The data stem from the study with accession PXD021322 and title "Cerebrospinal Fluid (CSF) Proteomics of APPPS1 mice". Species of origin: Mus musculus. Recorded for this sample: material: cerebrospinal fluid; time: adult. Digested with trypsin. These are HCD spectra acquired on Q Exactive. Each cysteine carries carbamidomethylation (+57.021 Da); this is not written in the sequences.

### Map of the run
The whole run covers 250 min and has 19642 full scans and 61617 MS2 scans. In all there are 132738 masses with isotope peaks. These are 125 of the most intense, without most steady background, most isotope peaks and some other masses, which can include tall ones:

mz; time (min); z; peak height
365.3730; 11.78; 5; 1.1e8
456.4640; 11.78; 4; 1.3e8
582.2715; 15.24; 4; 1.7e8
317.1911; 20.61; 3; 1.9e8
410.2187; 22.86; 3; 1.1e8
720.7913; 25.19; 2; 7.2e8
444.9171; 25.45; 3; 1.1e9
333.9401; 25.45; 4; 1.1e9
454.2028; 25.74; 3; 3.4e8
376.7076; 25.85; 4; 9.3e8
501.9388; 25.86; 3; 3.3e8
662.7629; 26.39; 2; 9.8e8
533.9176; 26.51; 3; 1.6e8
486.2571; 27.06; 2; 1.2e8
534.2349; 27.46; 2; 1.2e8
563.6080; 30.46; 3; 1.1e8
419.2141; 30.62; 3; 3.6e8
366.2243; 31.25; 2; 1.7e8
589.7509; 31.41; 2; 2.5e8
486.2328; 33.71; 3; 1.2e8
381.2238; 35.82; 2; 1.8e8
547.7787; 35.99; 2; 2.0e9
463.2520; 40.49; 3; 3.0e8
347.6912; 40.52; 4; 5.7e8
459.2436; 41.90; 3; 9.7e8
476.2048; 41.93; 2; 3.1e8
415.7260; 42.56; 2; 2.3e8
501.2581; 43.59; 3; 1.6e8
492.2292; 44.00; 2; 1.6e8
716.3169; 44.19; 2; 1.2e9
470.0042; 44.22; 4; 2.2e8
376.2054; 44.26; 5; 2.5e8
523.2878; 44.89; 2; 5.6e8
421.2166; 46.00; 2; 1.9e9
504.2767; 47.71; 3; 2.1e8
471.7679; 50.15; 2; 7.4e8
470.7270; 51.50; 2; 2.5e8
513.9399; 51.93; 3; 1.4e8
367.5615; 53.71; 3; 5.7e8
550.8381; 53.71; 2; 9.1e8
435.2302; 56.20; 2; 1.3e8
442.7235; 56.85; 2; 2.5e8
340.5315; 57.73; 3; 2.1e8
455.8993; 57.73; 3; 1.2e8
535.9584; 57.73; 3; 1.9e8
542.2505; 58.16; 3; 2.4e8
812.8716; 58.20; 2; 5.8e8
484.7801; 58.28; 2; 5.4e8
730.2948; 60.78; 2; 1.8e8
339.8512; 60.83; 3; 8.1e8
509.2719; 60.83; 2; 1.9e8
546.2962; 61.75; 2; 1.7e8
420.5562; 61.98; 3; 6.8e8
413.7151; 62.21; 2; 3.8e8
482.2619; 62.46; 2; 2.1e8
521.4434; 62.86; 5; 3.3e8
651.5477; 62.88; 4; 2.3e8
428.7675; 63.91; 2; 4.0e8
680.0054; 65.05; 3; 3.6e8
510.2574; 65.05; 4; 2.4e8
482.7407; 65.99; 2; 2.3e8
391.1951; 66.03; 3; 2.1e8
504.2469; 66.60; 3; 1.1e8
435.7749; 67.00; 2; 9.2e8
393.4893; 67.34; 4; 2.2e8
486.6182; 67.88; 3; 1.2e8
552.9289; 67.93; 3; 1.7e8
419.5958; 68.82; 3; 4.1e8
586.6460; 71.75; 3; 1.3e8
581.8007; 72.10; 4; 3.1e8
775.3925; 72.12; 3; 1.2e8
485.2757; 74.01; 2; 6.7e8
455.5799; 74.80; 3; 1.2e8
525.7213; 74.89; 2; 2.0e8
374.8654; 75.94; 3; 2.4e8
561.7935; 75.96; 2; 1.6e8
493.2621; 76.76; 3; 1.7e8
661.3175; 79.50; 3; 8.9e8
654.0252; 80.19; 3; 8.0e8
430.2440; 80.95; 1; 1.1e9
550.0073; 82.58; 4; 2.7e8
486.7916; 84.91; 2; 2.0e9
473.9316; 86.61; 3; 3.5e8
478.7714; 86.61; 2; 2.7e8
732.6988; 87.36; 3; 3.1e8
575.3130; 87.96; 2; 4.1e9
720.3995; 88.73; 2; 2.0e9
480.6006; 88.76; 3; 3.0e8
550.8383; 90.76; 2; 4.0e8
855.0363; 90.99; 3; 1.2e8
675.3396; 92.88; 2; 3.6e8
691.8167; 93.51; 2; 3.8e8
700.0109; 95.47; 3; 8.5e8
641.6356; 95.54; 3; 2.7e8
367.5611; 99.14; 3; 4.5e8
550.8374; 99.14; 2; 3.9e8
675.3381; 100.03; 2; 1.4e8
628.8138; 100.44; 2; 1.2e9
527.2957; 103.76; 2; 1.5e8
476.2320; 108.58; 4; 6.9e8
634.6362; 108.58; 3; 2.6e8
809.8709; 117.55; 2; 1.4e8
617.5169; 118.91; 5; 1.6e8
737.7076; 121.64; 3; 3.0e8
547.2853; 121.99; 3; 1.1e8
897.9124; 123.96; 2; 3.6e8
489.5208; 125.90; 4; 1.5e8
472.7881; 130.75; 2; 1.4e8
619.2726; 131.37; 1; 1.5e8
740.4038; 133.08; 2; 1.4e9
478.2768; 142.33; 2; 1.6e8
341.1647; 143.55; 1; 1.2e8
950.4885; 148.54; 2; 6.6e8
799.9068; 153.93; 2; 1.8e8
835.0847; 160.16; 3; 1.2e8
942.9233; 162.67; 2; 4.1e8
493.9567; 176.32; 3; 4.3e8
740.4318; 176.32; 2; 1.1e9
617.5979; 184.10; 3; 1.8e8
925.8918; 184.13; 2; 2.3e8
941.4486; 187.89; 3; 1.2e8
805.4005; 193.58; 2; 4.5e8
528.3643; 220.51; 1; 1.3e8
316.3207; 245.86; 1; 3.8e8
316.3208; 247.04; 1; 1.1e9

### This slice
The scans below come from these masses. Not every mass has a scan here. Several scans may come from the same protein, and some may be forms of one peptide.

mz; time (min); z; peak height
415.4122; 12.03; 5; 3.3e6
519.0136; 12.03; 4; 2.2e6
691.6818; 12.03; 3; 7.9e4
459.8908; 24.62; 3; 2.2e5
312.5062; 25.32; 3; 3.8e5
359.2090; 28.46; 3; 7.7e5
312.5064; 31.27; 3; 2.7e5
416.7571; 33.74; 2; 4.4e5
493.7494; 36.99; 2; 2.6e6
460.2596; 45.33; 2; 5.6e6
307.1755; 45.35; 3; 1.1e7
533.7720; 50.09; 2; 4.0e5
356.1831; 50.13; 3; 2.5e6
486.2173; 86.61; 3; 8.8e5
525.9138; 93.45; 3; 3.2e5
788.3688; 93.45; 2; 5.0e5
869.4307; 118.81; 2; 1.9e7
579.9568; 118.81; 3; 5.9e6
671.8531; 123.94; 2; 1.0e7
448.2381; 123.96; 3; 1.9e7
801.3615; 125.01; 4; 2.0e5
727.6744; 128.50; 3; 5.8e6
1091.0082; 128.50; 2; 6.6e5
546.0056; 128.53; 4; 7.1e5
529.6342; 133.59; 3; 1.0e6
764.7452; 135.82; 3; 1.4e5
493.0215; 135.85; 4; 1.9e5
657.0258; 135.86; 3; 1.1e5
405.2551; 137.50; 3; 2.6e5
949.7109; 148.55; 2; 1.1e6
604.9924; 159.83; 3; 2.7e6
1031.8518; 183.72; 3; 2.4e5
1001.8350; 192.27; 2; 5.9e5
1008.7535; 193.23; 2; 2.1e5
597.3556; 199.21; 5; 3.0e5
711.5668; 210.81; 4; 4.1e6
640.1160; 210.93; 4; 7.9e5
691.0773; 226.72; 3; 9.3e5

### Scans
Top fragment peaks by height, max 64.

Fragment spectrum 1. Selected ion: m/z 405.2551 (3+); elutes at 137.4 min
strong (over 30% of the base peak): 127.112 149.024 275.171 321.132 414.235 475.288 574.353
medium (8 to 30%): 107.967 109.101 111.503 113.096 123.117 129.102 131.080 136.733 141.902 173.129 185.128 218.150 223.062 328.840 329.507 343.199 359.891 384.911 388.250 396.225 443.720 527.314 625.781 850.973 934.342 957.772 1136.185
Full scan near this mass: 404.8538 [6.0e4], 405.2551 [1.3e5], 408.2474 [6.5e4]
Identified fragments:
| m/z | ion |
|---|---|
| 218.150 | y2 |
| 275.171 | y3 |
| 388.250 | y4 |
| 475.288 | y5 |
| 574.353 | y6 |
| 343.199 | b4 |
| 527.314 | b6 |
| 129.102 | y1-18 |
| 173.129 | a2 |
Shortlist:
1. ISAALALVSLGAK (0.95)
Source protein: Serine (or cysteine) peptidase inhibitor, clade A, member 3K (Serpina3k, A0A0R4J0I1) (or a close relative)

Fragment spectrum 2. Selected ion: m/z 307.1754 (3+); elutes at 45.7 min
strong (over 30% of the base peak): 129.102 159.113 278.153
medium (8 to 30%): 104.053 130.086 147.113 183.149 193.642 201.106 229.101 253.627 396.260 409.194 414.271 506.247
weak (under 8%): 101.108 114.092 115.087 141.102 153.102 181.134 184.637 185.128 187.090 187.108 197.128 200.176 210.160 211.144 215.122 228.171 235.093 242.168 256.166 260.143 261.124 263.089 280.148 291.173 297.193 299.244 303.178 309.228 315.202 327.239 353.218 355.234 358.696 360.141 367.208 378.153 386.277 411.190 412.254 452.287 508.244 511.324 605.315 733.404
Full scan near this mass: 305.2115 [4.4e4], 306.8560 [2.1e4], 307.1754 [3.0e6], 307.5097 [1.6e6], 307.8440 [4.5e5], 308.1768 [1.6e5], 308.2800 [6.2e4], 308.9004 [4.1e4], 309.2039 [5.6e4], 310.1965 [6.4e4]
Identified fragments:
| m/z | ion |
|---|---|
| 147.113 | y1 |
| 278.153 | y2 |
| 409.194 | y3 |
| 506.247 | y4 |
| 253.627 | y4^2 |
| 605.315 | y5 |
| 733.404 | y6 |
| 367.208 | y6^2 |
| 187.108 | b2 |
| 315.202 | b3 |
| 414.271 | b4 |
| 511.324 | b5 |
| 256.166 | b5^2 |
| 129.102 | y1-18 |
| 130.086 | y1-17 |
| 260.143 | y2-18 |
| 261.124 | y2-17 |
| 358.696 | y6-17^2 |
| 297.193 | b3-18 |
| 396.260 | b4-18 |
| 159.113 | a2 |
| 386.277 | a4 |
| 197.128 | internal VP |
| 200.176 | internal VK-28 |
| 201.106 | internal PM-28 |
| 228.171 | internal VK |
| 229.101 | internal PM |
| 235.093 | internal MM-28 |
| 263.089 | internal MM |
| 327.239 | internal VKV |
| 360.141 | internal PMM |
| 101.108 | immonium K |
| 104.053 | immonium M |
Shortlist:
1. SVKVPMMK (0.99)
Source protein: Serine (or cysteine) peptidase inhibitor, clade A, member 3K (Serpina3k, A0A0R4J0I1) (or a close relative)

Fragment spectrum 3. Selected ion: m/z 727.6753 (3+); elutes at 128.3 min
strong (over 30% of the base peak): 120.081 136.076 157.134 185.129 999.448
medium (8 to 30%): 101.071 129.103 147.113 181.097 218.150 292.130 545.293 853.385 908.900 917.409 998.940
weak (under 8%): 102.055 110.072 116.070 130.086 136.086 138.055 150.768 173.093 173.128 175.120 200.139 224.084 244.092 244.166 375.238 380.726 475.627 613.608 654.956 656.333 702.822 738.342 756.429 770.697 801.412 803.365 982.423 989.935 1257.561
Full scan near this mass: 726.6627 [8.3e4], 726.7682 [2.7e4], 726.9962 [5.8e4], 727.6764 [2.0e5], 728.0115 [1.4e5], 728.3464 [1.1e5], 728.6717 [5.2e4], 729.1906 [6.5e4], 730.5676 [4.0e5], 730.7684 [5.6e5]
Identified fragments:
| m/z | ion |
|---|---|
| 147.113 | y1 |
| 218.150 | y2 |
| 545.293 | y5 |
| 801.412 | y7 |
| 1257.561 | y11 |
| 702.822 | y12^2 |
| 738.342 | y13^2 |
| 853.385 | y15^2 |
| 917.409 | y16^2 |
| 998.940 | y17^2 |
| 185.129 | b2 |
| 129.103 | y1-18 |
| 130.086 | y1-17 |
| 200.139 | y2-18 |
| 908.900 | y16-17^2 |
| 989.935 | y17-18^2 |
| 157.134 | a2 |
| 173.093 | internal TA |
| 292.130 | internal YQ |
| 101.071 | immonium Q |
| 102.055 | immonium E |
| 120.081 | immonium F |
| 136.076 | immonium Y |
Shortlist:
1. ALYQTEAFTADFQQPTEAK with a sodium ion in place of a proton (+21.982 Da); the site is not settled (0.90)
Source protein: Serine (or cysteine) peptidase inhibitor, clade A, member 3K (Serpina3k, A0A0R4J0I1)

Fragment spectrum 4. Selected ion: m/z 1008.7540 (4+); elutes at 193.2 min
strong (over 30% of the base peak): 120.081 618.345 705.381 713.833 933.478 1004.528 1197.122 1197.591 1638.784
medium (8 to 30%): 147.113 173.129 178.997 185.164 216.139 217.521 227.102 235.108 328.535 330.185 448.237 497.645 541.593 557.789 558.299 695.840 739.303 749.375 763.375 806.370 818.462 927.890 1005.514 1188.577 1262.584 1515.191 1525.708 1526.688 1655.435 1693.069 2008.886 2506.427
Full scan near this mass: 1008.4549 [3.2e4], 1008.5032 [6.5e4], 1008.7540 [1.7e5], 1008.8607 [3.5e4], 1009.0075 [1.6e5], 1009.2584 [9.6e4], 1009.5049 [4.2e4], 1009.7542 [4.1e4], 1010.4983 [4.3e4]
Identified fragments:
| m/z | ion |
|---|---|
| 147.113 | y1 |
| 448.237 | y4 |
| 618.345 | y6 |
| 705.381 | y7 |
| 818.462 | y8 |
| 933.478 | y9 |
| 1004.528 | y10 |
| 1197.122 | y22^2 |
| 235.108 | b2 |
| 713.833 | b12^2 |
| 1525.708 | b13 |
| 763.375 | b13^2 |
| 1638.784 | b14 |
| 557.789 | y11-18^2 |
| 1188.577 | y22-17^2 |
| 330.185 | b3-18 |
| 227.102 | internal PE |
| 120.081 | immonium F |
Shortlist:
1. FSIASDYRLEEDVLPEMGIKEVFTEQADLSGITEAK picked at isotope +1 (0.75)
2. FSIASDYRLEEDVLPEMGIKEVFTEQ(deam)ADLSGITEAK (0.10)
Source protein: Serine (or cysteine) peptidase inhibitor, clade A, member 3K (Serpina3k, A0A0R4J0I1)

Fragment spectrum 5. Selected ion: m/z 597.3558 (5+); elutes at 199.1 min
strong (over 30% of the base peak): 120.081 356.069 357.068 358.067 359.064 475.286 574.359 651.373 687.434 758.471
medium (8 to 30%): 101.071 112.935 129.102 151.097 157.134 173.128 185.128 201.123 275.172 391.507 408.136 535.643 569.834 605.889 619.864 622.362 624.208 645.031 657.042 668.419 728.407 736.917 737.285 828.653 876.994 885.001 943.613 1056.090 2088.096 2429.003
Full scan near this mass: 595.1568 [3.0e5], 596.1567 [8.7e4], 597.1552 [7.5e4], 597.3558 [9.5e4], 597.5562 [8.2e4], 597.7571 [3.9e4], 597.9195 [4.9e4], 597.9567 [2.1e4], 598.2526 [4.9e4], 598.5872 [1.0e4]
Identified fragments:
| m/z | ion |
|---|---|
| 275.172 | y3 |
| 475.286 | y5 |
| 574.359 | y6 |
| 687.434 | y7 |
| 758.471 | y8 |
| 185.128 | b2 |
| 668.419 | b6 |
| 569.834 | b10^2 |
| 885.001 | b16^2 |
| 657.042 | b18^3 |
| 1056.090 | b20^2 |
| 129.102 | y1-18 |
| 201.123 | y2-17 |
| 651.373 | b6-17 |
| 157.134 | a2 |
| 101.071 | immonium Q |
| 120.081 | immonium F |
Shortlist:
1. LALKNQDKNIVFSPLSISAALALVSLGAK picked at isotope +1 (0.90)
Source protein: Serine (or cysteine) peptidase inhibitor, clade A, member 3K (Serpina3k, A0A0R4J0I1)

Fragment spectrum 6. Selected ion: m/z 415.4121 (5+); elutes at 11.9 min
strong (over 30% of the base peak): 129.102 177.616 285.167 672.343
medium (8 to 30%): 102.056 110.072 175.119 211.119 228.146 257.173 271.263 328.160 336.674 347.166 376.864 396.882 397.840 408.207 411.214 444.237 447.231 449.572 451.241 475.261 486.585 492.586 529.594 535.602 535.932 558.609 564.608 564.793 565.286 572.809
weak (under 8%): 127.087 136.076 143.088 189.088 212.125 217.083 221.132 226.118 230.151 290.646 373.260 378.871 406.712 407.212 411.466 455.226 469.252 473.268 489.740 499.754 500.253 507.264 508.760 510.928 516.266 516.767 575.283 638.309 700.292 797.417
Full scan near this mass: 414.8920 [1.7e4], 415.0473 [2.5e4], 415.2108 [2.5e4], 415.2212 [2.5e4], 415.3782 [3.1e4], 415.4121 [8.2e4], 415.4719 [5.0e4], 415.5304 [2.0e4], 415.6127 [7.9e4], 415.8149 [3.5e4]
Identified fragments:
| m/z | ion |
|---|---|
| 175.119 | y1 |
| 447.231 | y5 |
| 672.343 | y7 |
| 336.674 | y7^2 |
| 444.237 | y9^2 |
| 508.760 | y10^2 |
| 572.809 | y11^2 |
| 449.572 | y13^3 |
| 492.586 | y14^3 |
| 535.602 | y15^3 |
| 564.608 | y16^3 |
| 228.146 | b2 |
| 285.167 | b3 |
| 143.088 | b3^2 |
| 469.252 | b5 |
| 500.253 | b14^3 |
| 328.160 | y7-17^2 |
| 499.754 | y10-18^2 |
| 211.119 | b2-17 |
| 451.241 | b5-18 |
| 290.646 | b6-18^2 |
| 257.173 | a3 |
| 102.056 | immonium E |
| 535.932 | y15^3 iso1 |
Shortlist:
1. ARGPSEETTKESKPQGGASR (0.99)
Source protein: Insulin-like growth factor-binding protein 6 (Igfbp6, P47880)

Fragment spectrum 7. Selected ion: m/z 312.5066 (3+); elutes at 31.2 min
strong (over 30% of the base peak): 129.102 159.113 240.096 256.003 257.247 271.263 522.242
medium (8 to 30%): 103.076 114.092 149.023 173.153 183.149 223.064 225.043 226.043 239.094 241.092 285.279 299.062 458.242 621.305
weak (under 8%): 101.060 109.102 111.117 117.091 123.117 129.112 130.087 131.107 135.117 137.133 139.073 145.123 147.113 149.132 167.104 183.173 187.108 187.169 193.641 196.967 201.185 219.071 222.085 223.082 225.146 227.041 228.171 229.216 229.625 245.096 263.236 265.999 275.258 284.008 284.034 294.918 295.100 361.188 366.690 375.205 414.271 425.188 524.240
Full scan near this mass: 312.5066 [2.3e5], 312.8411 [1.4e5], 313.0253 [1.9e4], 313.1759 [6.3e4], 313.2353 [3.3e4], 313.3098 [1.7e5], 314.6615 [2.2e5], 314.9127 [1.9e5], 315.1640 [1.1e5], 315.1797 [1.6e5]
Relative to scan 2, this peptide measures about 15.99 Da heavier. The peaks in common include scan 2's b2, b4 and y1. Moved by the same mass, divided by the ion's charge: scan 2's y3 to 425.188, y4 to 522.242, y5 to 621.305, y6^2 to 375.205.
Identified fragments:
| m/z | ion |
|---|---|
| 147.113 | y1 |
| 425.188 | y3 |
| 522.242 | y4 |
| 621.305 | y5 |
| 375.205 | y6^2 |
| 187.108 | b2 |
| 414.271 | b4 |
| 129.102 | y1-18 |
| 130.087 | y1-17 |
| 361.188 | y3-64 |
| 458.242 | y4-64 |
| 366.690 | y6-17^2 |
| 159.113 | a2 |
Shortlist:
1. SVKVPMM(ox)K (0.55)
2. SVKVPM(ox)MK (0.45)
Source protein: Serine (or cysteine) peptidase inhibitor, clade A, member 3K (Serpina3k, A0A0R4J0I1) (or a close relative)

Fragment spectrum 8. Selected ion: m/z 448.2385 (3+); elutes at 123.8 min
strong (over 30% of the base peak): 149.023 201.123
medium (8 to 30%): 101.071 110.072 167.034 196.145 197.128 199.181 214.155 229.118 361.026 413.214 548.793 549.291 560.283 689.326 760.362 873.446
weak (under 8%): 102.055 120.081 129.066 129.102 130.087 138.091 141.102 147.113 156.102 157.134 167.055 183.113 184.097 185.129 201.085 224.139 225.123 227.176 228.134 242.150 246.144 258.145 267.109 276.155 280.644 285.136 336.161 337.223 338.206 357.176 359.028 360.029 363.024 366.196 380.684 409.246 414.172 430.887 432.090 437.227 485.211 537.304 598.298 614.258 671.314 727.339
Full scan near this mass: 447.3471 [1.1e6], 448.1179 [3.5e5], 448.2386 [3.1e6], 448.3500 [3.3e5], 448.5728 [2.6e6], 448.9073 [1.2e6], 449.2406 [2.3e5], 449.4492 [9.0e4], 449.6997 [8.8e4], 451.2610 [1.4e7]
Identified fragments:
| m/z | ion |
|---|---|
| 147.113 | y1 |
| 276.155 | y2 |
| 413.214 | y3 |
| 560.283 | y4 |
| 280.644 | y4^2 |
| 689.326 | y5 |
| 760.362 | y6 |
| 380.684 | y6^2 |
| 873.446 | y7 |
| 437.227 | y7^2 |
| 229.118 | b2 |
| 357.176 | b3 |
| 129.102 | y1-18 |
| 130.087 | y1-17 |
| 258.145 | y2-18 |
| 671.314 | y5-18 |
| 336.161 | y5-18^2 |
| 548.793 | y9-18^2 |
| 201.123 | a2 |
| 157.134 | internal LA-28 |
| 185.129 | internal LA |
| 199.181 | internal IL-28 |
| 201.085 | internal AE |
| 214.155 | internal LQ-28 |
| 227.176 | internal IL |
| 242.150 | internal LQ |
| 267.109 | internal HE |
| 285.136 | internal FH |
| 485.211 | internal AEFH |
| 101.071 | immonium Q |
| 102.055 | immonium E |
| 110.072 | immonium H |
| 120.081 | immonium F |
| 549.291 | y9-18^2 iso1 |
Shortlist:
1. DLQILAEFHEK (0.99)
Source protein: Serine (or cysteine) peptidase inhibitor, clade A, member 3K (Serpina3k, A0A0R4J0I1) (or a close relative)

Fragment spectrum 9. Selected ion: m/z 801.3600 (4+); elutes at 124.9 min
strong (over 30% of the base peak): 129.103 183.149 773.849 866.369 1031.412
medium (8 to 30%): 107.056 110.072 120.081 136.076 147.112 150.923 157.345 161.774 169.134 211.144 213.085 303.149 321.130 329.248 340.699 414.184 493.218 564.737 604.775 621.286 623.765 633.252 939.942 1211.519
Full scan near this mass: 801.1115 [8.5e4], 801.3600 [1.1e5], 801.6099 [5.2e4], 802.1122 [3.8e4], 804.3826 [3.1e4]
Identified fragments:
| m/z | ion |
|---|---|
| 493.218 | y4 |
| 621.286 | y5 |
| 866.369 | y8 |
| 773.849 | y15^2 |
| 1031.412 | b8 |
| 564.737 | b9^2 |
| 623.765 | y12-17^2 |
Shortlist:
1. RGPCWCVDPMGQPLPVSPDGQGSTQCSAR picked at isotope +2 (0.60)
2. something else (0.40)
Source protein: Insulin-like growth factor-binding protein 6 (Igfbp6, P47880), if the peptide is right

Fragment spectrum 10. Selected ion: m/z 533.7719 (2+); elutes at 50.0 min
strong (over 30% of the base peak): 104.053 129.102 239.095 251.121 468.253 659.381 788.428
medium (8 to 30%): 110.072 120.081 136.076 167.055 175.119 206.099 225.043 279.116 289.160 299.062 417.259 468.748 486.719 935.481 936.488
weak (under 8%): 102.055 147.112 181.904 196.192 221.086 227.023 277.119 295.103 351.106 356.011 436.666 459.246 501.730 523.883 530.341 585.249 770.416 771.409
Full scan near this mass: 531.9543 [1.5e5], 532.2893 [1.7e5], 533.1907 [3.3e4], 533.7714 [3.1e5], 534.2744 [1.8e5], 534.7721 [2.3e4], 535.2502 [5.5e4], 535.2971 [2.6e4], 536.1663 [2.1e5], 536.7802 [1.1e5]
Identified fragments:
| m/z | ion |
|---|---|
| 175.119 | y1 |
| 289.160 | y2 |
| 417.259 | y3 |
| 530.341 | y4 |
| 659.381 | y5 |
| 788.428 | y6 |
| 935.481 | y7 |
| 468.253 | y7^2 |
| 279.116 | b2 |
| 770.416 | y6-18 |
| 771.409 | y6-17 |
| 459.246 | y7-18^2 |
| 251.121 | a2 |
| 277.119 | internal FE |
| 102.055 | immonium E |
| 104.053 | immonium M |
| 120.081 | immonium F |
Shortlist:
1. MFEELKNR (0.99)
Source protein: Tetranectin (Clec3b, P43025)

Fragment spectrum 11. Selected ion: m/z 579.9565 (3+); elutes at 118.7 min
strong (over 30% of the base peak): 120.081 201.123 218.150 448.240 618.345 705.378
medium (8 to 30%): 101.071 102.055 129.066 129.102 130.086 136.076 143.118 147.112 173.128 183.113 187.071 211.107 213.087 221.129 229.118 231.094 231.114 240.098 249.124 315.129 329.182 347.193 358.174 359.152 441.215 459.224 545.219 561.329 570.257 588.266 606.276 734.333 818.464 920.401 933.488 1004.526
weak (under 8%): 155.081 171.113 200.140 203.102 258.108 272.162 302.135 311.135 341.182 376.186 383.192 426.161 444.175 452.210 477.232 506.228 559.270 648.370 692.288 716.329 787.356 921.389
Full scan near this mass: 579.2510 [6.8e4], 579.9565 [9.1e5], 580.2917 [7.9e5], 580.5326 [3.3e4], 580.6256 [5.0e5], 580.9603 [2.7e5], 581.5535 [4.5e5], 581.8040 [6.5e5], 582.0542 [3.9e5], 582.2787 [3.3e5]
Identified fragments:
| m/z | ion |
|---|---|
| 147.112 | y1 |
| 218.150 | y2 |
| 347.193 | y3 |
| 448.240 | y4 |
| 561.329 | y5 |
| 618.345 | y6 |
| 705.378 | y7 |
| 818.464 | y8 |
| 933.488 | y9 |
| 1004.526 | y10 |
| 229.118 | b2 |
| 376.186 | b3 |
| 477.232 | b4 |
| 606.276 | b5 |
| 734.333 | b6 |
| 920.401 | b8 |
| 129.102 | y1-18 |
| 130.086 | y1-17 |
| 200.140 | y2-18 |
| 329.182 | y3-18 |
| 272.162 | y5-18^2 |
| 211.107 | b2-18 |
| 358.174 | b3-18 |
| 459.224 | b4-18 |
| 588.266 | b5-18 |
| 716.329 | b6-18 |
| 787.356 | b7-18 |
| 102.055 | a1 |
| 201.123 | a2 |
| 143.118 | internal GI-28 |
| 171.113 | internal GI |
| 187.071 | internal AD |
| 221.129 | internal FT-28 |
| 231.114 | internal FT-18 |
| 240.098 | internal EQ-18 |
| 249.124 | internal FT |
| 258.108 | internal EQ |
| 302.135 | internal TEA |
| 315.129 | internal QAD |
| 444.175 | internal EQAD |
| 506.228 | internal FTEQ |
| 101.071 | immonium Q |
| 120.081 | immonium F |
Shortlist:
1. EVFTEQADLSGITEAK (0.99)
Source protein: Serine (or cysteine) peptidase inhibitor, clade A, member 3K (Serpina3k, A0A0R4J0I1)

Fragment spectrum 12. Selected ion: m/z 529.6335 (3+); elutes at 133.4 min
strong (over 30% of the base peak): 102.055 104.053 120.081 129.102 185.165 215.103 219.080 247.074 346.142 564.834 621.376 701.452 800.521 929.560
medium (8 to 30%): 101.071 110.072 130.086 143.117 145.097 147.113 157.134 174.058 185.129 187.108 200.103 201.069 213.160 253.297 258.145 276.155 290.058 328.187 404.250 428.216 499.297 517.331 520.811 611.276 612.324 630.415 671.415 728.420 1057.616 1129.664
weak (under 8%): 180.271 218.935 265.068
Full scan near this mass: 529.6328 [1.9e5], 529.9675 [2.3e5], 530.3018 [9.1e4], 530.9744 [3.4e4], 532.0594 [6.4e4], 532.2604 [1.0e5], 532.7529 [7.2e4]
Identified fragments:
| m/z | ion |
|---|---|
| 147.113 | y1 |
| 276.155 | y2 |
| 404.250 | y3 |
| 517.331 | y4 |
| 630.415 | y5 |
| 701.452 | y6 |
| 800.521 | y7 |
| 929.560 | y8 |
| 1057.616 | y9 |
| 564.834 | y10^2 |
| 621.376 | y11^2 |
| 728.420 | y13^2 |
| 247.074 | b2 |
| 346.142 | b3 |
| 129.102 | y1-18 |
| 130.086 | y1-17 |
| 258.145 | y2-18 |
| 219.080 | a2 |
| 157.134 | internal LA-28 |
| 185.129 | internal LA |
| 185.165 | internal VL-28 |
| 187.108 | internal DV-28 |
| 200.103 | internal AQ |
| 213.160 | internal VL |
| 215.103 | internal DV |
| 328.187 | internal DVL |
| 428.216 | internal AQEV |
| 101.071 | immonium Q |
| 102.055 | immonium E |
| 104.053 | immonium M |
Shortlist:
1. MDVLAQEVALLKEK (0.99)
Source protein: Tetranectin (Clec3b, P43025)

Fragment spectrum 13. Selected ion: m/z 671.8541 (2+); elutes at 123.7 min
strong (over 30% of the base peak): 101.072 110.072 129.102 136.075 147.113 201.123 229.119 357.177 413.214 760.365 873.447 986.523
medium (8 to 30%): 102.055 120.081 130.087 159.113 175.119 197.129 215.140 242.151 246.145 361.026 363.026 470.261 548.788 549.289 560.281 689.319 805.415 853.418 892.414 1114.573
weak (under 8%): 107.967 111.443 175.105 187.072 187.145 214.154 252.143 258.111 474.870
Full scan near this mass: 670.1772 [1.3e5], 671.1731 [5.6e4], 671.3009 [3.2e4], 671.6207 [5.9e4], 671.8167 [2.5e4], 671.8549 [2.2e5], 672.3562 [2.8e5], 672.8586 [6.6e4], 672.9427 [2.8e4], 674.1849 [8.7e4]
The same neutral mass as scan 8, at another charge and at about the same time. Recurring here: scan 8's b2, b3, y1, y3, y4, y5, y6 and y7.
Identified fragments:
| m/z | ion |
|---|---|
| 147.113 | y1 |
| 413.214 | y3 |
| 560.281 | y4 |
| 689.319 | y5 |
| 760.365 | y6 |
| 873.447 | y7 |
| 986.523 | y8 |
| 1114.573 | y9 |
| 229.119 | b2 |
| 357.177 | b3 |
| 470.261 | b4 |
| 129.102 | y1-18 |
| 130.087 | y1-17 |
| 548.788 | y9-18^2 |
| 549.289 | y9-17^2 |
| 201.123 | a2 |
| 214.154 | internal LQ-28 |
| 242.151 | internal LQ |
| 101.072 | immonium Q |
| 102.055 | immonium E |
| 110.072 | immonium H |
| 120.081 | immonium F |
Shortlist:
1. DLQILAEFHEK (0.99)
Source protein: Serine (or cysteine) peptidase inhibitor, clade A, member 3K (Serpina3k, A0A0R4J0I1) (or a close relative)

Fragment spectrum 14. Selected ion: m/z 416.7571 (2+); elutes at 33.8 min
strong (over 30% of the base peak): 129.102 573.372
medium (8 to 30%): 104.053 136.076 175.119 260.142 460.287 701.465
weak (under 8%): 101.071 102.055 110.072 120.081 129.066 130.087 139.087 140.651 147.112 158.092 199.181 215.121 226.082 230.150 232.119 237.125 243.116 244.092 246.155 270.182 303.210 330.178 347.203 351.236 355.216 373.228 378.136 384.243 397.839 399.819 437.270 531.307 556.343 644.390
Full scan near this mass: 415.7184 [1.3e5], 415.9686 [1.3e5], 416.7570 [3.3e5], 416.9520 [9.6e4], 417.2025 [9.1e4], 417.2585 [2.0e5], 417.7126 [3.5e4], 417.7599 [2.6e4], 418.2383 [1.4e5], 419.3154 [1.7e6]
Identified fragments:
| m/z | ion |
|---|---|
| 175.119 | y1 |
| 246.155 | y2 |
| 347.203 | y3 |
| 460.287 | y4 |
| 573.372 | y5 |
| 701.465 | y6 |
| 351.236 | y6^2 |
| 260.142 | b2 |
| 373.228 | b3 |
| 158.092 | y1-17 |
| 330.178 | y3-17 |
| 556.343 | y5-17 |
| 243.116 | b2-17 |
| 355.216 | b3-18 |
| 104.053 | immonium M |
Shortlist:
1. MKLLTAR (0.99)
Source protein: Serine (or cysteine) peptidase inhibitor, clade A, member 3K (Serpina3k, A0A0R4J0I1)

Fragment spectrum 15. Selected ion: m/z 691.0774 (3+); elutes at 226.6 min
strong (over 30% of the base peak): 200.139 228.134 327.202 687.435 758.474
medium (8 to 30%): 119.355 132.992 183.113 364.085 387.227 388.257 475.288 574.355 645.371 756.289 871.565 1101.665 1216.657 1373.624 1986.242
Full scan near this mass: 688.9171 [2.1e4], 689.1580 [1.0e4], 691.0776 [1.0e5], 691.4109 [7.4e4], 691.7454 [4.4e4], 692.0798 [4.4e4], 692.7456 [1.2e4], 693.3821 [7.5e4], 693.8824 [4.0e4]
Relative to scan 1, this peptide measures about 857.47 Da heavier. Shared peaks include that scan's y4, y5 and y6.
Identified fragments:
| m/z | ion |
|---|---|
| 388.257 | y4 |
| 475.288 | y5 |
| 574.355 | y6 |
| 687.435 | y7 |
| 758.474 | y8 |
| 871.565 | y9 |
| 228.134 | b2 |
| 327.202 | b3 |
| 200.139 | a2 |
Shortlist:
1. NIVFSPLSISAALALVSLGAK (0.70)
2. NIVFSPLSISAALAIVSLGAK (0.15)
Source protein: Serine (or cysteine) peptidase inhibitor, clade A, member 3K (Serpina3k, A0A0R4J0I1) (or a close relative)

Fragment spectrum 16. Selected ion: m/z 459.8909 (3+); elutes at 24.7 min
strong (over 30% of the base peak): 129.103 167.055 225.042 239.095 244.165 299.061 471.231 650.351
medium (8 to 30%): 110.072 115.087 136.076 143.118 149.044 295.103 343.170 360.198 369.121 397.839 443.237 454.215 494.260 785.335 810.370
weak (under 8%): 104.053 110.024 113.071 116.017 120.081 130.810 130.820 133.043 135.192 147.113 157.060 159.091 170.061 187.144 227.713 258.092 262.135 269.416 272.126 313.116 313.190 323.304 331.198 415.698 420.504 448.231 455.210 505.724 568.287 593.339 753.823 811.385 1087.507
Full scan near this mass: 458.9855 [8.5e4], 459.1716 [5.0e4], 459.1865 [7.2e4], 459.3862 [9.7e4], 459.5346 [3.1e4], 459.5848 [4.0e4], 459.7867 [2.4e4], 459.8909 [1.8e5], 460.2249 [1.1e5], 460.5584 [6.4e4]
Identified fragments:
| m/z | ion |
|---|---|
| 147.113 | y1 |
| 244.165 | y2 |
| 331.198 | y3 |
| 494.260 | y4 |
| 593.339 | y5 |
| 650.351 | y6 |
| 810.370 | y7 |
| 454.215 | y8^2 |
| 343.170 | b3 |
| 471.231 | b4 |
| 568.287 | b5 |
| 785.335 | b7 |
| 129.103 | y1-18 |
| 313.190 | y3-18 |
| 443.237 | a4 |
| 133.043 | immonium C(cam) |
| 136.076 | immonium Y |
Shortlist:
1. REGQPCGVYSPK (0.99)
Source protein: Insulin-like growth factor-binding protein 6 (Igfbp6, P47880)

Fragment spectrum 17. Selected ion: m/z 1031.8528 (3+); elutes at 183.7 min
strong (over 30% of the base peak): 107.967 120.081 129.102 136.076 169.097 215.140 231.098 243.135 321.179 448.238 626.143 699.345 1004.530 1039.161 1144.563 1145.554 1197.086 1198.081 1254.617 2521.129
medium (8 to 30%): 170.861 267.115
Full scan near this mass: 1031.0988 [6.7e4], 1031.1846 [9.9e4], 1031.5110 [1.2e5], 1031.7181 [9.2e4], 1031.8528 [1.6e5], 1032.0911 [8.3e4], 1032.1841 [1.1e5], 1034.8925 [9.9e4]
Identified fragments:
| m/z | ion |
|---|---|
| 448.238 | y4 |
| 1004.530 | y10 |
| 1197.086 | y22^2 |
| 243.135 | b2 |
| 699.345 | b6 |
| 129.102 | y1-18 |
| 215.140 | a2 |
| 120.081 | immonium F |
Shortlist:
1. LEEDVLPEMGIKEVFTEQADLSGITEAK picked at isotope +2 (0.60)
2. something else (0.40)
Source protein: Serine (or cysteine) peptidase inhibitor, clade A, member 3K (Serpina3k, A0A0R4J0I1), if the peptide is right

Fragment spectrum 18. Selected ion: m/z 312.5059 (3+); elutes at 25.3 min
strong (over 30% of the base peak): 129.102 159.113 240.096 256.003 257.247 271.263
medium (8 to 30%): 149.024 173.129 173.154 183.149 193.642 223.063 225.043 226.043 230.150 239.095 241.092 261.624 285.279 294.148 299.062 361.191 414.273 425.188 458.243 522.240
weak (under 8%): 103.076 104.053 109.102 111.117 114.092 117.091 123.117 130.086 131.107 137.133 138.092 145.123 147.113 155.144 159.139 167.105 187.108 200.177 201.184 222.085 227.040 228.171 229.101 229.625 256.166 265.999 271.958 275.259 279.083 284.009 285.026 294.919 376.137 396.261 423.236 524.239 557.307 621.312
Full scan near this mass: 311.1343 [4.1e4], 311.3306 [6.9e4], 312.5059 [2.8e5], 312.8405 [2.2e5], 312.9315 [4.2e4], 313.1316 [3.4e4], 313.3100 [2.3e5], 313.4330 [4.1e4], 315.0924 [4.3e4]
Relative to scan 2, the neutral mass is about 15.99 Da heavier. The peaks in common include scan 2's b2, b4, b5^2 and y1. Shifted by that mass, divided by the ion's charge: that scan's y2 to 294.148, y3 to 425.188, y4 to 522.240, y4^2 to 261.624, y5 to 621.312.
Identified fragments:
| m/z | ion |
|---|---|
| 147.113 | y1 |
| 294.148 | y2 |
| 425.188 | y3 |
| 522.240 | y4 |
| 261.624 | y4^2 |
| 621.312 | y5 |
| 187.108 | b2 |
| 414.273 | b4 |
| 256.166 | b5^2 |
| 129.102 | y1-18 |
| 130.086 | y1-17 |
| 230.150 | y2-64 |
| 361.191 | y3-64 |
| 458.243 | y4-64 |
| 229.625 | y4-64^2 |
| 396.261 | b4-18 |
| 159.113 | a2 |
| 104.053 | immonium M |
Shortlist:
1. SVKVPMM(ox)K (0.95)
Source protein: Serine (or cysteine) peptidase inhibitor, clade A, member 3K (Serpina3k, A0A0R4J0I1) (or a close relative)

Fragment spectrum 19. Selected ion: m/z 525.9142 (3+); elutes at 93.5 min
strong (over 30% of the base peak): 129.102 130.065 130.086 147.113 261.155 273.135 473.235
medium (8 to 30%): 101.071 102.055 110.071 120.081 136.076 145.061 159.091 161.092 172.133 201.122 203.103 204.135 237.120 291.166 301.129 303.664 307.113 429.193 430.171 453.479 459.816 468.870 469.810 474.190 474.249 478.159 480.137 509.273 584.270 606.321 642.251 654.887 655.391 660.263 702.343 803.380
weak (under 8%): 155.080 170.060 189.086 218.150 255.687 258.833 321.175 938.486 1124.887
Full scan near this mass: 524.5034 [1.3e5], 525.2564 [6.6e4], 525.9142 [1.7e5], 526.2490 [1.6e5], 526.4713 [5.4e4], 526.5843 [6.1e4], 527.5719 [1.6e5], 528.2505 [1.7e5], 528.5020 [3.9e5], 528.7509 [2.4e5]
Identified fragments:
| m/z | ion |
|---|---|
| 147.113 | y1 |
| 204.135 | y2 |
| 261.155 | y3 |
| 473.235 | y5 |
| 237.120 | y5^2 |
| 702.343 | y7 |
| 803.380 | y8 |
| 301.129 | b2 |
| 430.171 | b3 |
| 660.263 | b5 |
| 129.102 | y1-18 |
| 130.086 | y1-17 |
| 584.270 | y6-17 |
| 642.251 | b5-18 |
| 273.135 | a2 |
| 203.103 | internal TT |
| 101.071 | immonium Q |
| 102.055 | immonium E |
| 159.091 | immonium W |
Shortlist:
1. NWETEITTQPDGGK (0.99)
Source protein: Tetranectin (Clec3b, P43025)

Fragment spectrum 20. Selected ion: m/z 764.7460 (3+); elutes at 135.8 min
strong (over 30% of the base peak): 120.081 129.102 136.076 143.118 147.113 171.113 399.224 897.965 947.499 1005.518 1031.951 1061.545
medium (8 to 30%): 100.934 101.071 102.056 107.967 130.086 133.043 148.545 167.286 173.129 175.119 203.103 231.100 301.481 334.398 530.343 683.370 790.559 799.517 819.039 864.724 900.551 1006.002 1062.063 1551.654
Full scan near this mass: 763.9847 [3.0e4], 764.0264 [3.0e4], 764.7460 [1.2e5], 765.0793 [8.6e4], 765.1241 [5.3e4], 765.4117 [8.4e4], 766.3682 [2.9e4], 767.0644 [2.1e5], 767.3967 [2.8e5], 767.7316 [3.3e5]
Identified fragments:
| m/z | ion |
|---|---|
| 147.113 | y1 |
| 530.343 | y5 |
| 799.517 | y8 |
| 900.551 | y9 |
| 897.965 | y19^2 |
| 947.499 | y20^2 |
| 1061.545 | y22^2 |
| 171.113 | b2 |
| 399.224 | b4 |
| 129.102 | y1-18 |
| 130.086 | y1-17 |
| 143.118 | a2 |
| 203.103 | internal TE-28 |
| 231.100 | internal TE |
| 102.056 | immonium E |
Shortlist:
1. AVLDVAETGTEAAAATGVIGGIRK + a sodium ion in place of a proton (+21.982 Da) (site open) (0.40)
2. something else (0.60)
Source protein: Serine (or cysteine) peptidase inhibitor, clade A, member 3K (Serpina3k, A0A0R4J0I1), if the peptide is right

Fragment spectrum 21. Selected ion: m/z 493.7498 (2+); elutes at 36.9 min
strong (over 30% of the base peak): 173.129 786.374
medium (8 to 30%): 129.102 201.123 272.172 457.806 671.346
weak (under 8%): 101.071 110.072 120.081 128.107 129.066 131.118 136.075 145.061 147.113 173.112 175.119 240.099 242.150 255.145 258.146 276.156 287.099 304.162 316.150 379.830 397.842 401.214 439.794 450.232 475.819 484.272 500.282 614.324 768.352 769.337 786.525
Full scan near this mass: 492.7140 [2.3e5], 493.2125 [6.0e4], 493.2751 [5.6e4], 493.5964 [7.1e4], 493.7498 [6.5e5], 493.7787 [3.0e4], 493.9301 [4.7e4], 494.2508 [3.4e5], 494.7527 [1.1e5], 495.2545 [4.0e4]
Identified fragments:
| m/z | ion |
|---|---|
| 175.119 | y1 |
| 272.172 | y2 |
| 401.214 | y3 |
| 500.282 | y4 |
| 614.324 | y5 |
| 671.346 | y6 |
| 786.374 | y7 |
| 450.232 | y8^2 |
| 201.123 | b2 |
| 316.150 | b3 |
| 255.145 | y2-17 |
| 173.129 | a2 |
| 287.099 | internal N(deam)GN |
Shortlist:
1. SLN(deam)GNVEPR (0.99)
Source protein: Isoform 3 of Autotaxin (Enpp2, Q9R1E6-3)

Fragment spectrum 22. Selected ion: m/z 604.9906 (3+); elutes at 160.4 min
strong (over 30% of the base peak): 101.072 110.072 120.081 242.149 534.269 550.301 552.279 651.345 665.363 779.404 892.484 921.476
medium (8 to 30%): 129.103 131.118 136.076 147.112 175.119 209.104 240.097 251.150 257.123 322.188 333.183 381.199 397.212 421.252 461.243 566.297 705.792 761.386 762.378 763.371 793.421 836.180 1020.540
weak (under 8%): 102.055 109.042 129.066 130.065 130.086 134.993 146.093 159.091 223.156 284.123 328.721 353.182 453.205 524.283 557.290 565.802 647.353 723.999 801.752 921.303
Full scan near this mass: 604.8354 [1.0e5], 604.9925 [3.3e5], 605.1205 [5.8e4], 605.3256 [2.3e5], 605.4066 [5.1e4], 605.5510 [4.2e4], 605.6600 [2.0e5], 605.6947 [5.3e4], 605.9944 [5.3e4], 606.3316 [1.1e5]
Identified fragments:
| m/z | ion |
|---|---|
| 175.119 | y1 |
| 322.188 | y2 |
| 421.252 | y3 |
| 550.301 | y4 |
| 651.345 | y5 |
| 779.404 | y6 |
| 892.484 | y7 |
| 1020.540 | y8 |
| 251.150 | b2 |
| 453.205 | b4 |
| 552.279 | b5 |
| 665.363 | b6 |
| 333.183 | b6^2 |
| 793.421 | b7 |
| 397.212 | b7^2 |
| 921.476 | b8 |
| 461.243 | b8^2 |
| 761.386 | y6-18 |
| 762.378 | y6-17 |
| 381.199 | y6-18^2 |
| 565.802 | y9-18^2 |
| 566.297 | y9-17^2 |
| 534.269 | b5-18 |
| 647.353 | b6-18 |
| 223.156 | a2 |
| 524.283 | a5 |
| 242.149 | internal LQ |
| 257.123 | internal QQ |
| 101.072 | immonium Q |
| 102.055 | immonium E |
| 110.072 | immonium H |
| 120.081 | immonium F |
Shortlist:
1. HLDSVLQQLQTEVFR (0.99)
Source protein: Insulin-like growth factor-binding protein 6 (Igfbp6, P47880)

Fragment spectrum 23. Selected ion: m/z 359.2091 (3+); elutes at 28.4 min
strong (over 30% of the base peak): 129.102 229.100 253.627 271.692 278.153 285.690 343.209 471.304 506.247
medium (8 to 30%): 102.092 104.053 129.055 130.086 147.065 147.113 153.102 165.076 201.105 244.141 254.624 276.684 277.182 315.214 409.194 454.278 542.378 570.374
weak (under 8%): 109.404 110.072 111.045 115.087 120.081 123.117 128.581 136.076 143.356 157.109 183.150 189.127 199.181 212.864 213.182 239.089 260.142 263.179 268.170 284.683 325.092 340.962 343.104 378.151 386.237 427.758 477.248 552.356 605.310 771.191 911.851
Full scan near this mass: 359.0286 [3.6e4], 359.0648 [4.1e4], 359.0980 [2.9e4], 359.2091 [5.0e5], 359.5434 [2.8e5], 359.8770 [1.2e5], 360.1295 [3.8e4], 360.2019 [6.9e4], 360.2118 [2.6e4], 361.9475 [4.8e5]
Relative to scan 2, the neutral mass is about 156.10 Da heavier. Shared peaks include that scan's y1, y2, y3, y4, y4^2 and y5. Moved by the same mass: scan 2's b2 to 343.209 (b3 here), b3 to 471.304 (b4 here), b4 to 570.374 (b5 here).
Identified fragments:
| m/z | ion |
|---|---|
| 147.113 | y1 |
| 278.153 | y2 |
| 409.194 | y3 |
| 506.247 | y4 |
| 253.627 | y4^2 |
| 605.310 | y5 |
| 244.141 | b2 |
| 343.209 | b3 |
| 471.304 | b4 |
| 570.374 | b5 |
| 285.690 | b5^2 |
| 129.102 | y1-18 |
| 130.086 | y1-17 |
| 260.142 | y2-18 |
| 454.278 | b4-17 |
| 552.356 | b5-18 |
| 276.684 | b5-18^2 |
| 315.214 | a3 |
| 542.378 | a5 |
| 201.105 | internal PM-28 |
| 229.100 | internal PM |
| 104.053 | immonium M |
Shortlist:
1. RSVKVPMMK (0.99)
Source protein: Serine (or cysteine) peptidase inhibitor, clade A, member 3K (Serpina3k, A0A0R4J0I1) (or a close relative)

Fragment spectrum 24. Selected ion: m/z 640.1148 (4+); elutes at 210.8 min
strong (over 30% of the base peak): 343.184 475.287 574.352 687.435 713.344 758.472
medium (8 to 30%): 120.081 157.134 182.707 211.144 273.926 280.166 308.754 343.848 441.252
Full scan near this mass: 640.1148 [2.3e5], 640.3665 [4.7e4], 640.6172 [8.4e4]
Identified fragments:
| m/z | ion |
|---|---|
| 475.287 | y5 |
| 574.352 | y6 |
| 687.435 | y7 |
| 758.472 | y8 |
| 211.144 | internal PL |
| 120.081 | immonium F |
Shortlist:
1. NQDKNIVFSPLSISAALALVSLGAK picked at isotope +1 (0.55)
2. something else (0.45)
Source protein: Serine (or cysteine) peptidase inhibitor, clade A, member 3K (Serpina3k, A0A0R4J0I1), if the peptide is right

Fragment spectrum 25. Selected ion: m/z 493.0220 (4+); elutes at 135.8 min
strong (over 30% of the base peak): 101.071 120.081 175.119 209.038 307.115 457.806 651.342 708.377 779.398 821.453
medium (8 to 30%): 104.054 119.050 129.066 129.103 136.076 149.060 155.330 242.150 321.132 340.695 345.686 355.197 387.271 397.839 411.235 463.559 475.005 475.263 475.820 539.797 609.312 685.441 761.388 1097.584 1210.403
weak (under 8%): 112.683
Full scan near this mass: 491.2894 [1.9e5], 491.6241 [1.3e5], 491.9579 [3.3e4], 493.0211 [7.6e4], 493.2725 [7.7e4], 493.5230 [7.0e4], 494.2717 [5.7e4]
Against scan 22, this peptide measures about 156.11 Da heavier. Recurring here: that scan's y1, y5 and y6. Moved by the same mass, divided by the ion's charge: that scan's b4 to 609.312 (b5 here), b5 to 708.377 (b6 here), b6 to 821.453 (b7 here), b6^2 to 411.235 (b7^2 here), b7^2 to 475.263 (b8^2 here).
Identified fragments:
| m/z | ion |
|---|---|
| 175.119 | y1 |
| 651.342 | y5 |
| 779.398 | y6 |
| 609.312 | b5 |
| 708.377 | b6 |
| 821.453 | b7 |
| 411.235 | b7^2 |
| 475.263 | b8^2 |
| 761.388 | y6-18 |
| 345.686 | b6-18^2 |
| 242.150 | internal LQ |
| 101.071 | immonium Q |
| 120.081 | immonium F |
Shortlist:
1. RHLDSVLQQLQTEVFR (0.90)
Source protein: Insulin-like growth factor-binding protein 6 (Igfbp6, P47880)

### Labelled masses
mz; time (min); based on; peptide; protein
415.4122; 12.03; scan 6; ARGPSEETTKESKPQGGASR; Igfbp6
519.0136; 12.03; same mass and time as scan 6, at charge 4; ARGPSEETTKESKPQGGASR; Igfbp6
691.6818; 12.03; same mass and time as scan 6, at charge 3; ARGPSEETTKESKPQGGASR; Igfbp6
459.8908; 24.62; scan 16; REGQPCGVYSPK; Igfbp6
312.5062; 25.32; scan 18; SVKVPMM(ox)K; Serpina3k (or a close relative)
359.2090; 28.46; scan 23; RSVKVPMMK; Serpina3k (or a close relative)
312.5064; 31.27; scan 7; SVKVPMM(ox)K (site uncertain); Serpina3k (or a close relative)
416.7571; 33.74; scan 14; MKLLTAR; Serpina3k
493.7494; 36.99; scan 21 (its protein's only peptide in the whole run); SLN(deam)GNVEPR; Enpp2 (rests on one peptide)
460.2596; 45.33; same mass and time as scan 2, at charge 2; SVKVPMMK; Serpina3k (or a close relative)
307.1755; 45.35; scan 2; SVKVPMMK; Serpina3k (or a close relative)
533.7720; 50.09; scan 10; MFEELKNR; Clec3b
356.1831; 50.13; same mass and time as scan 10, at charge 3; MFEELKNR; Clec3b
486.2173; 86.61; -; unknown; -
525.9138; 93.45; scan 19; NWETEITTQPDGGK; Clec3b
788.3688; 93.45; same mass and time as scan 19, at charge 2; NWETEITTQPDGGK; Clec3b
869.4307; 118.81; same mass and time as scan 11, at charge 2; EVFTEQADLSGITEAK; Serpina3k
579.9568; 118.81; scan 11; EVFTEQADLSGITEAK; Serpina3k
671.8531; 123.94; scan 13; DLQILAEFHEK; Serpina3k (or a close relative)
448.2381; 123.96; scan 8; DLQILAEFHEK; Serpina3k (or a close relative)
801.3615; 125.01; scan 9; RGPCWCVDPMGQPLPVSPDGQGSTQCSAR picked at isotope +2 (uncertain); Igfbp6, if the peptide is right
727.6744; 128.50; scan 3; ALYQTEAFTADFQQPTEAK, carrying a sodium ion in place of a proton (+21.982 Da) at an undetermined site; Serpina3k
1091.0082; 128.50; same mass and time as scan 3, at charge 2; ALYQTEAFTADFQQPTEAK + a sodium ion in place of a proton (+21.982 Da) (site open); Serpina3k
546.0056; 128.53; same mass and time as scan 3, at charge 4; ALYQTEAFTADFQQPTEAK and a sodium ion in place of a proton (+21.982 Da), position not fixed by the fragments; Serpina3k
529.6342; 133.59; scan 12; MDVLAQEVALLKEK; Clec3b
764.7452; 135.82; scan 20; AVLDVAETGTEAAAATGVIGGIRK + a sodium ion in place of a proton (+21.982 Da) (site open) (only a guess); Serpina3k, if the peptide is right
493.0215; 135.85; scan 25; RHLDSVLQQLQTEVFR; Igfbp6
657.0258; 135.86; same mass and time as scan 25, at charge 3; RHLDSVLQQLQTEVFR; Igfbp6
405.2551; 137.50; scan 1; ISAALALVSLGAK; Serpina3k (or a close relative)
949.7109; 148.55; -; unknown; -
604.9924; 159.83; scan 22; HLDSVLQQLQTEVFR; Igfbp6
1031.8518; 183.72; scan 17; LEEDVLPEMGIKEVFTEQADLSGITEAK picked at isotope +2 (uncertain); Serpina3k, if the peptide is right
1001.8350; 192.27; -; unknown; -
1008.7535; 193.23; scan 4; FSIASDYRLEEDVLPEMGIKEVFTEQADLSGITEAK picked at isotope +1 (uncertain); Serpina3k
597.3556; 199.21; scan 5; LALKNQDKNIVFSPLSISAALALVSLGAK picked at isotope +1; Serpina3k
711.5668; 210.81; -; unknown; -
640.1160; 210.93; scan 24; NQDKNIVFSPLSISAALALVSLGAK picked at isotope +1 (uncertain); Serpina3k, if the peptide is right
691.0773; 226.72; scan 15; NIVFSPLSISAALALVSLGAK (I or L uncertain); Serpina3k (or a close relative)

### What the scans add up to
- Scans 1, 2, 3, 4, 5, 7, 8, 11, 13, 14, 15, 18 and 23: 10 peptides of Serine (or cysteine) peptidase inhibitor, clade A, member 3K (Serpina3k, A0A0R4J0I1). These scans cover residues 63-91, 145-155, 158-176, 236-251 and 315-350 of its 418 residues. 5 of the peptides could also come from a close relative. Scans 17, 20 and 24 may belong here too.
- Scans 6, 16, 22 and 25: 4 peptides of Insulin-like growth factor-binding protein 6 (Igfbp6, P47880). These scans cover residues 67-78, 108-127 and 162-177 of its 238 residues. Scan 9 may belong here too.
- Scans 10, 12 and 19: 3 peptides of Tetranectin (Clec3b, P43025). These scans cover residues 43-64 and 156-169 of its 202 residues.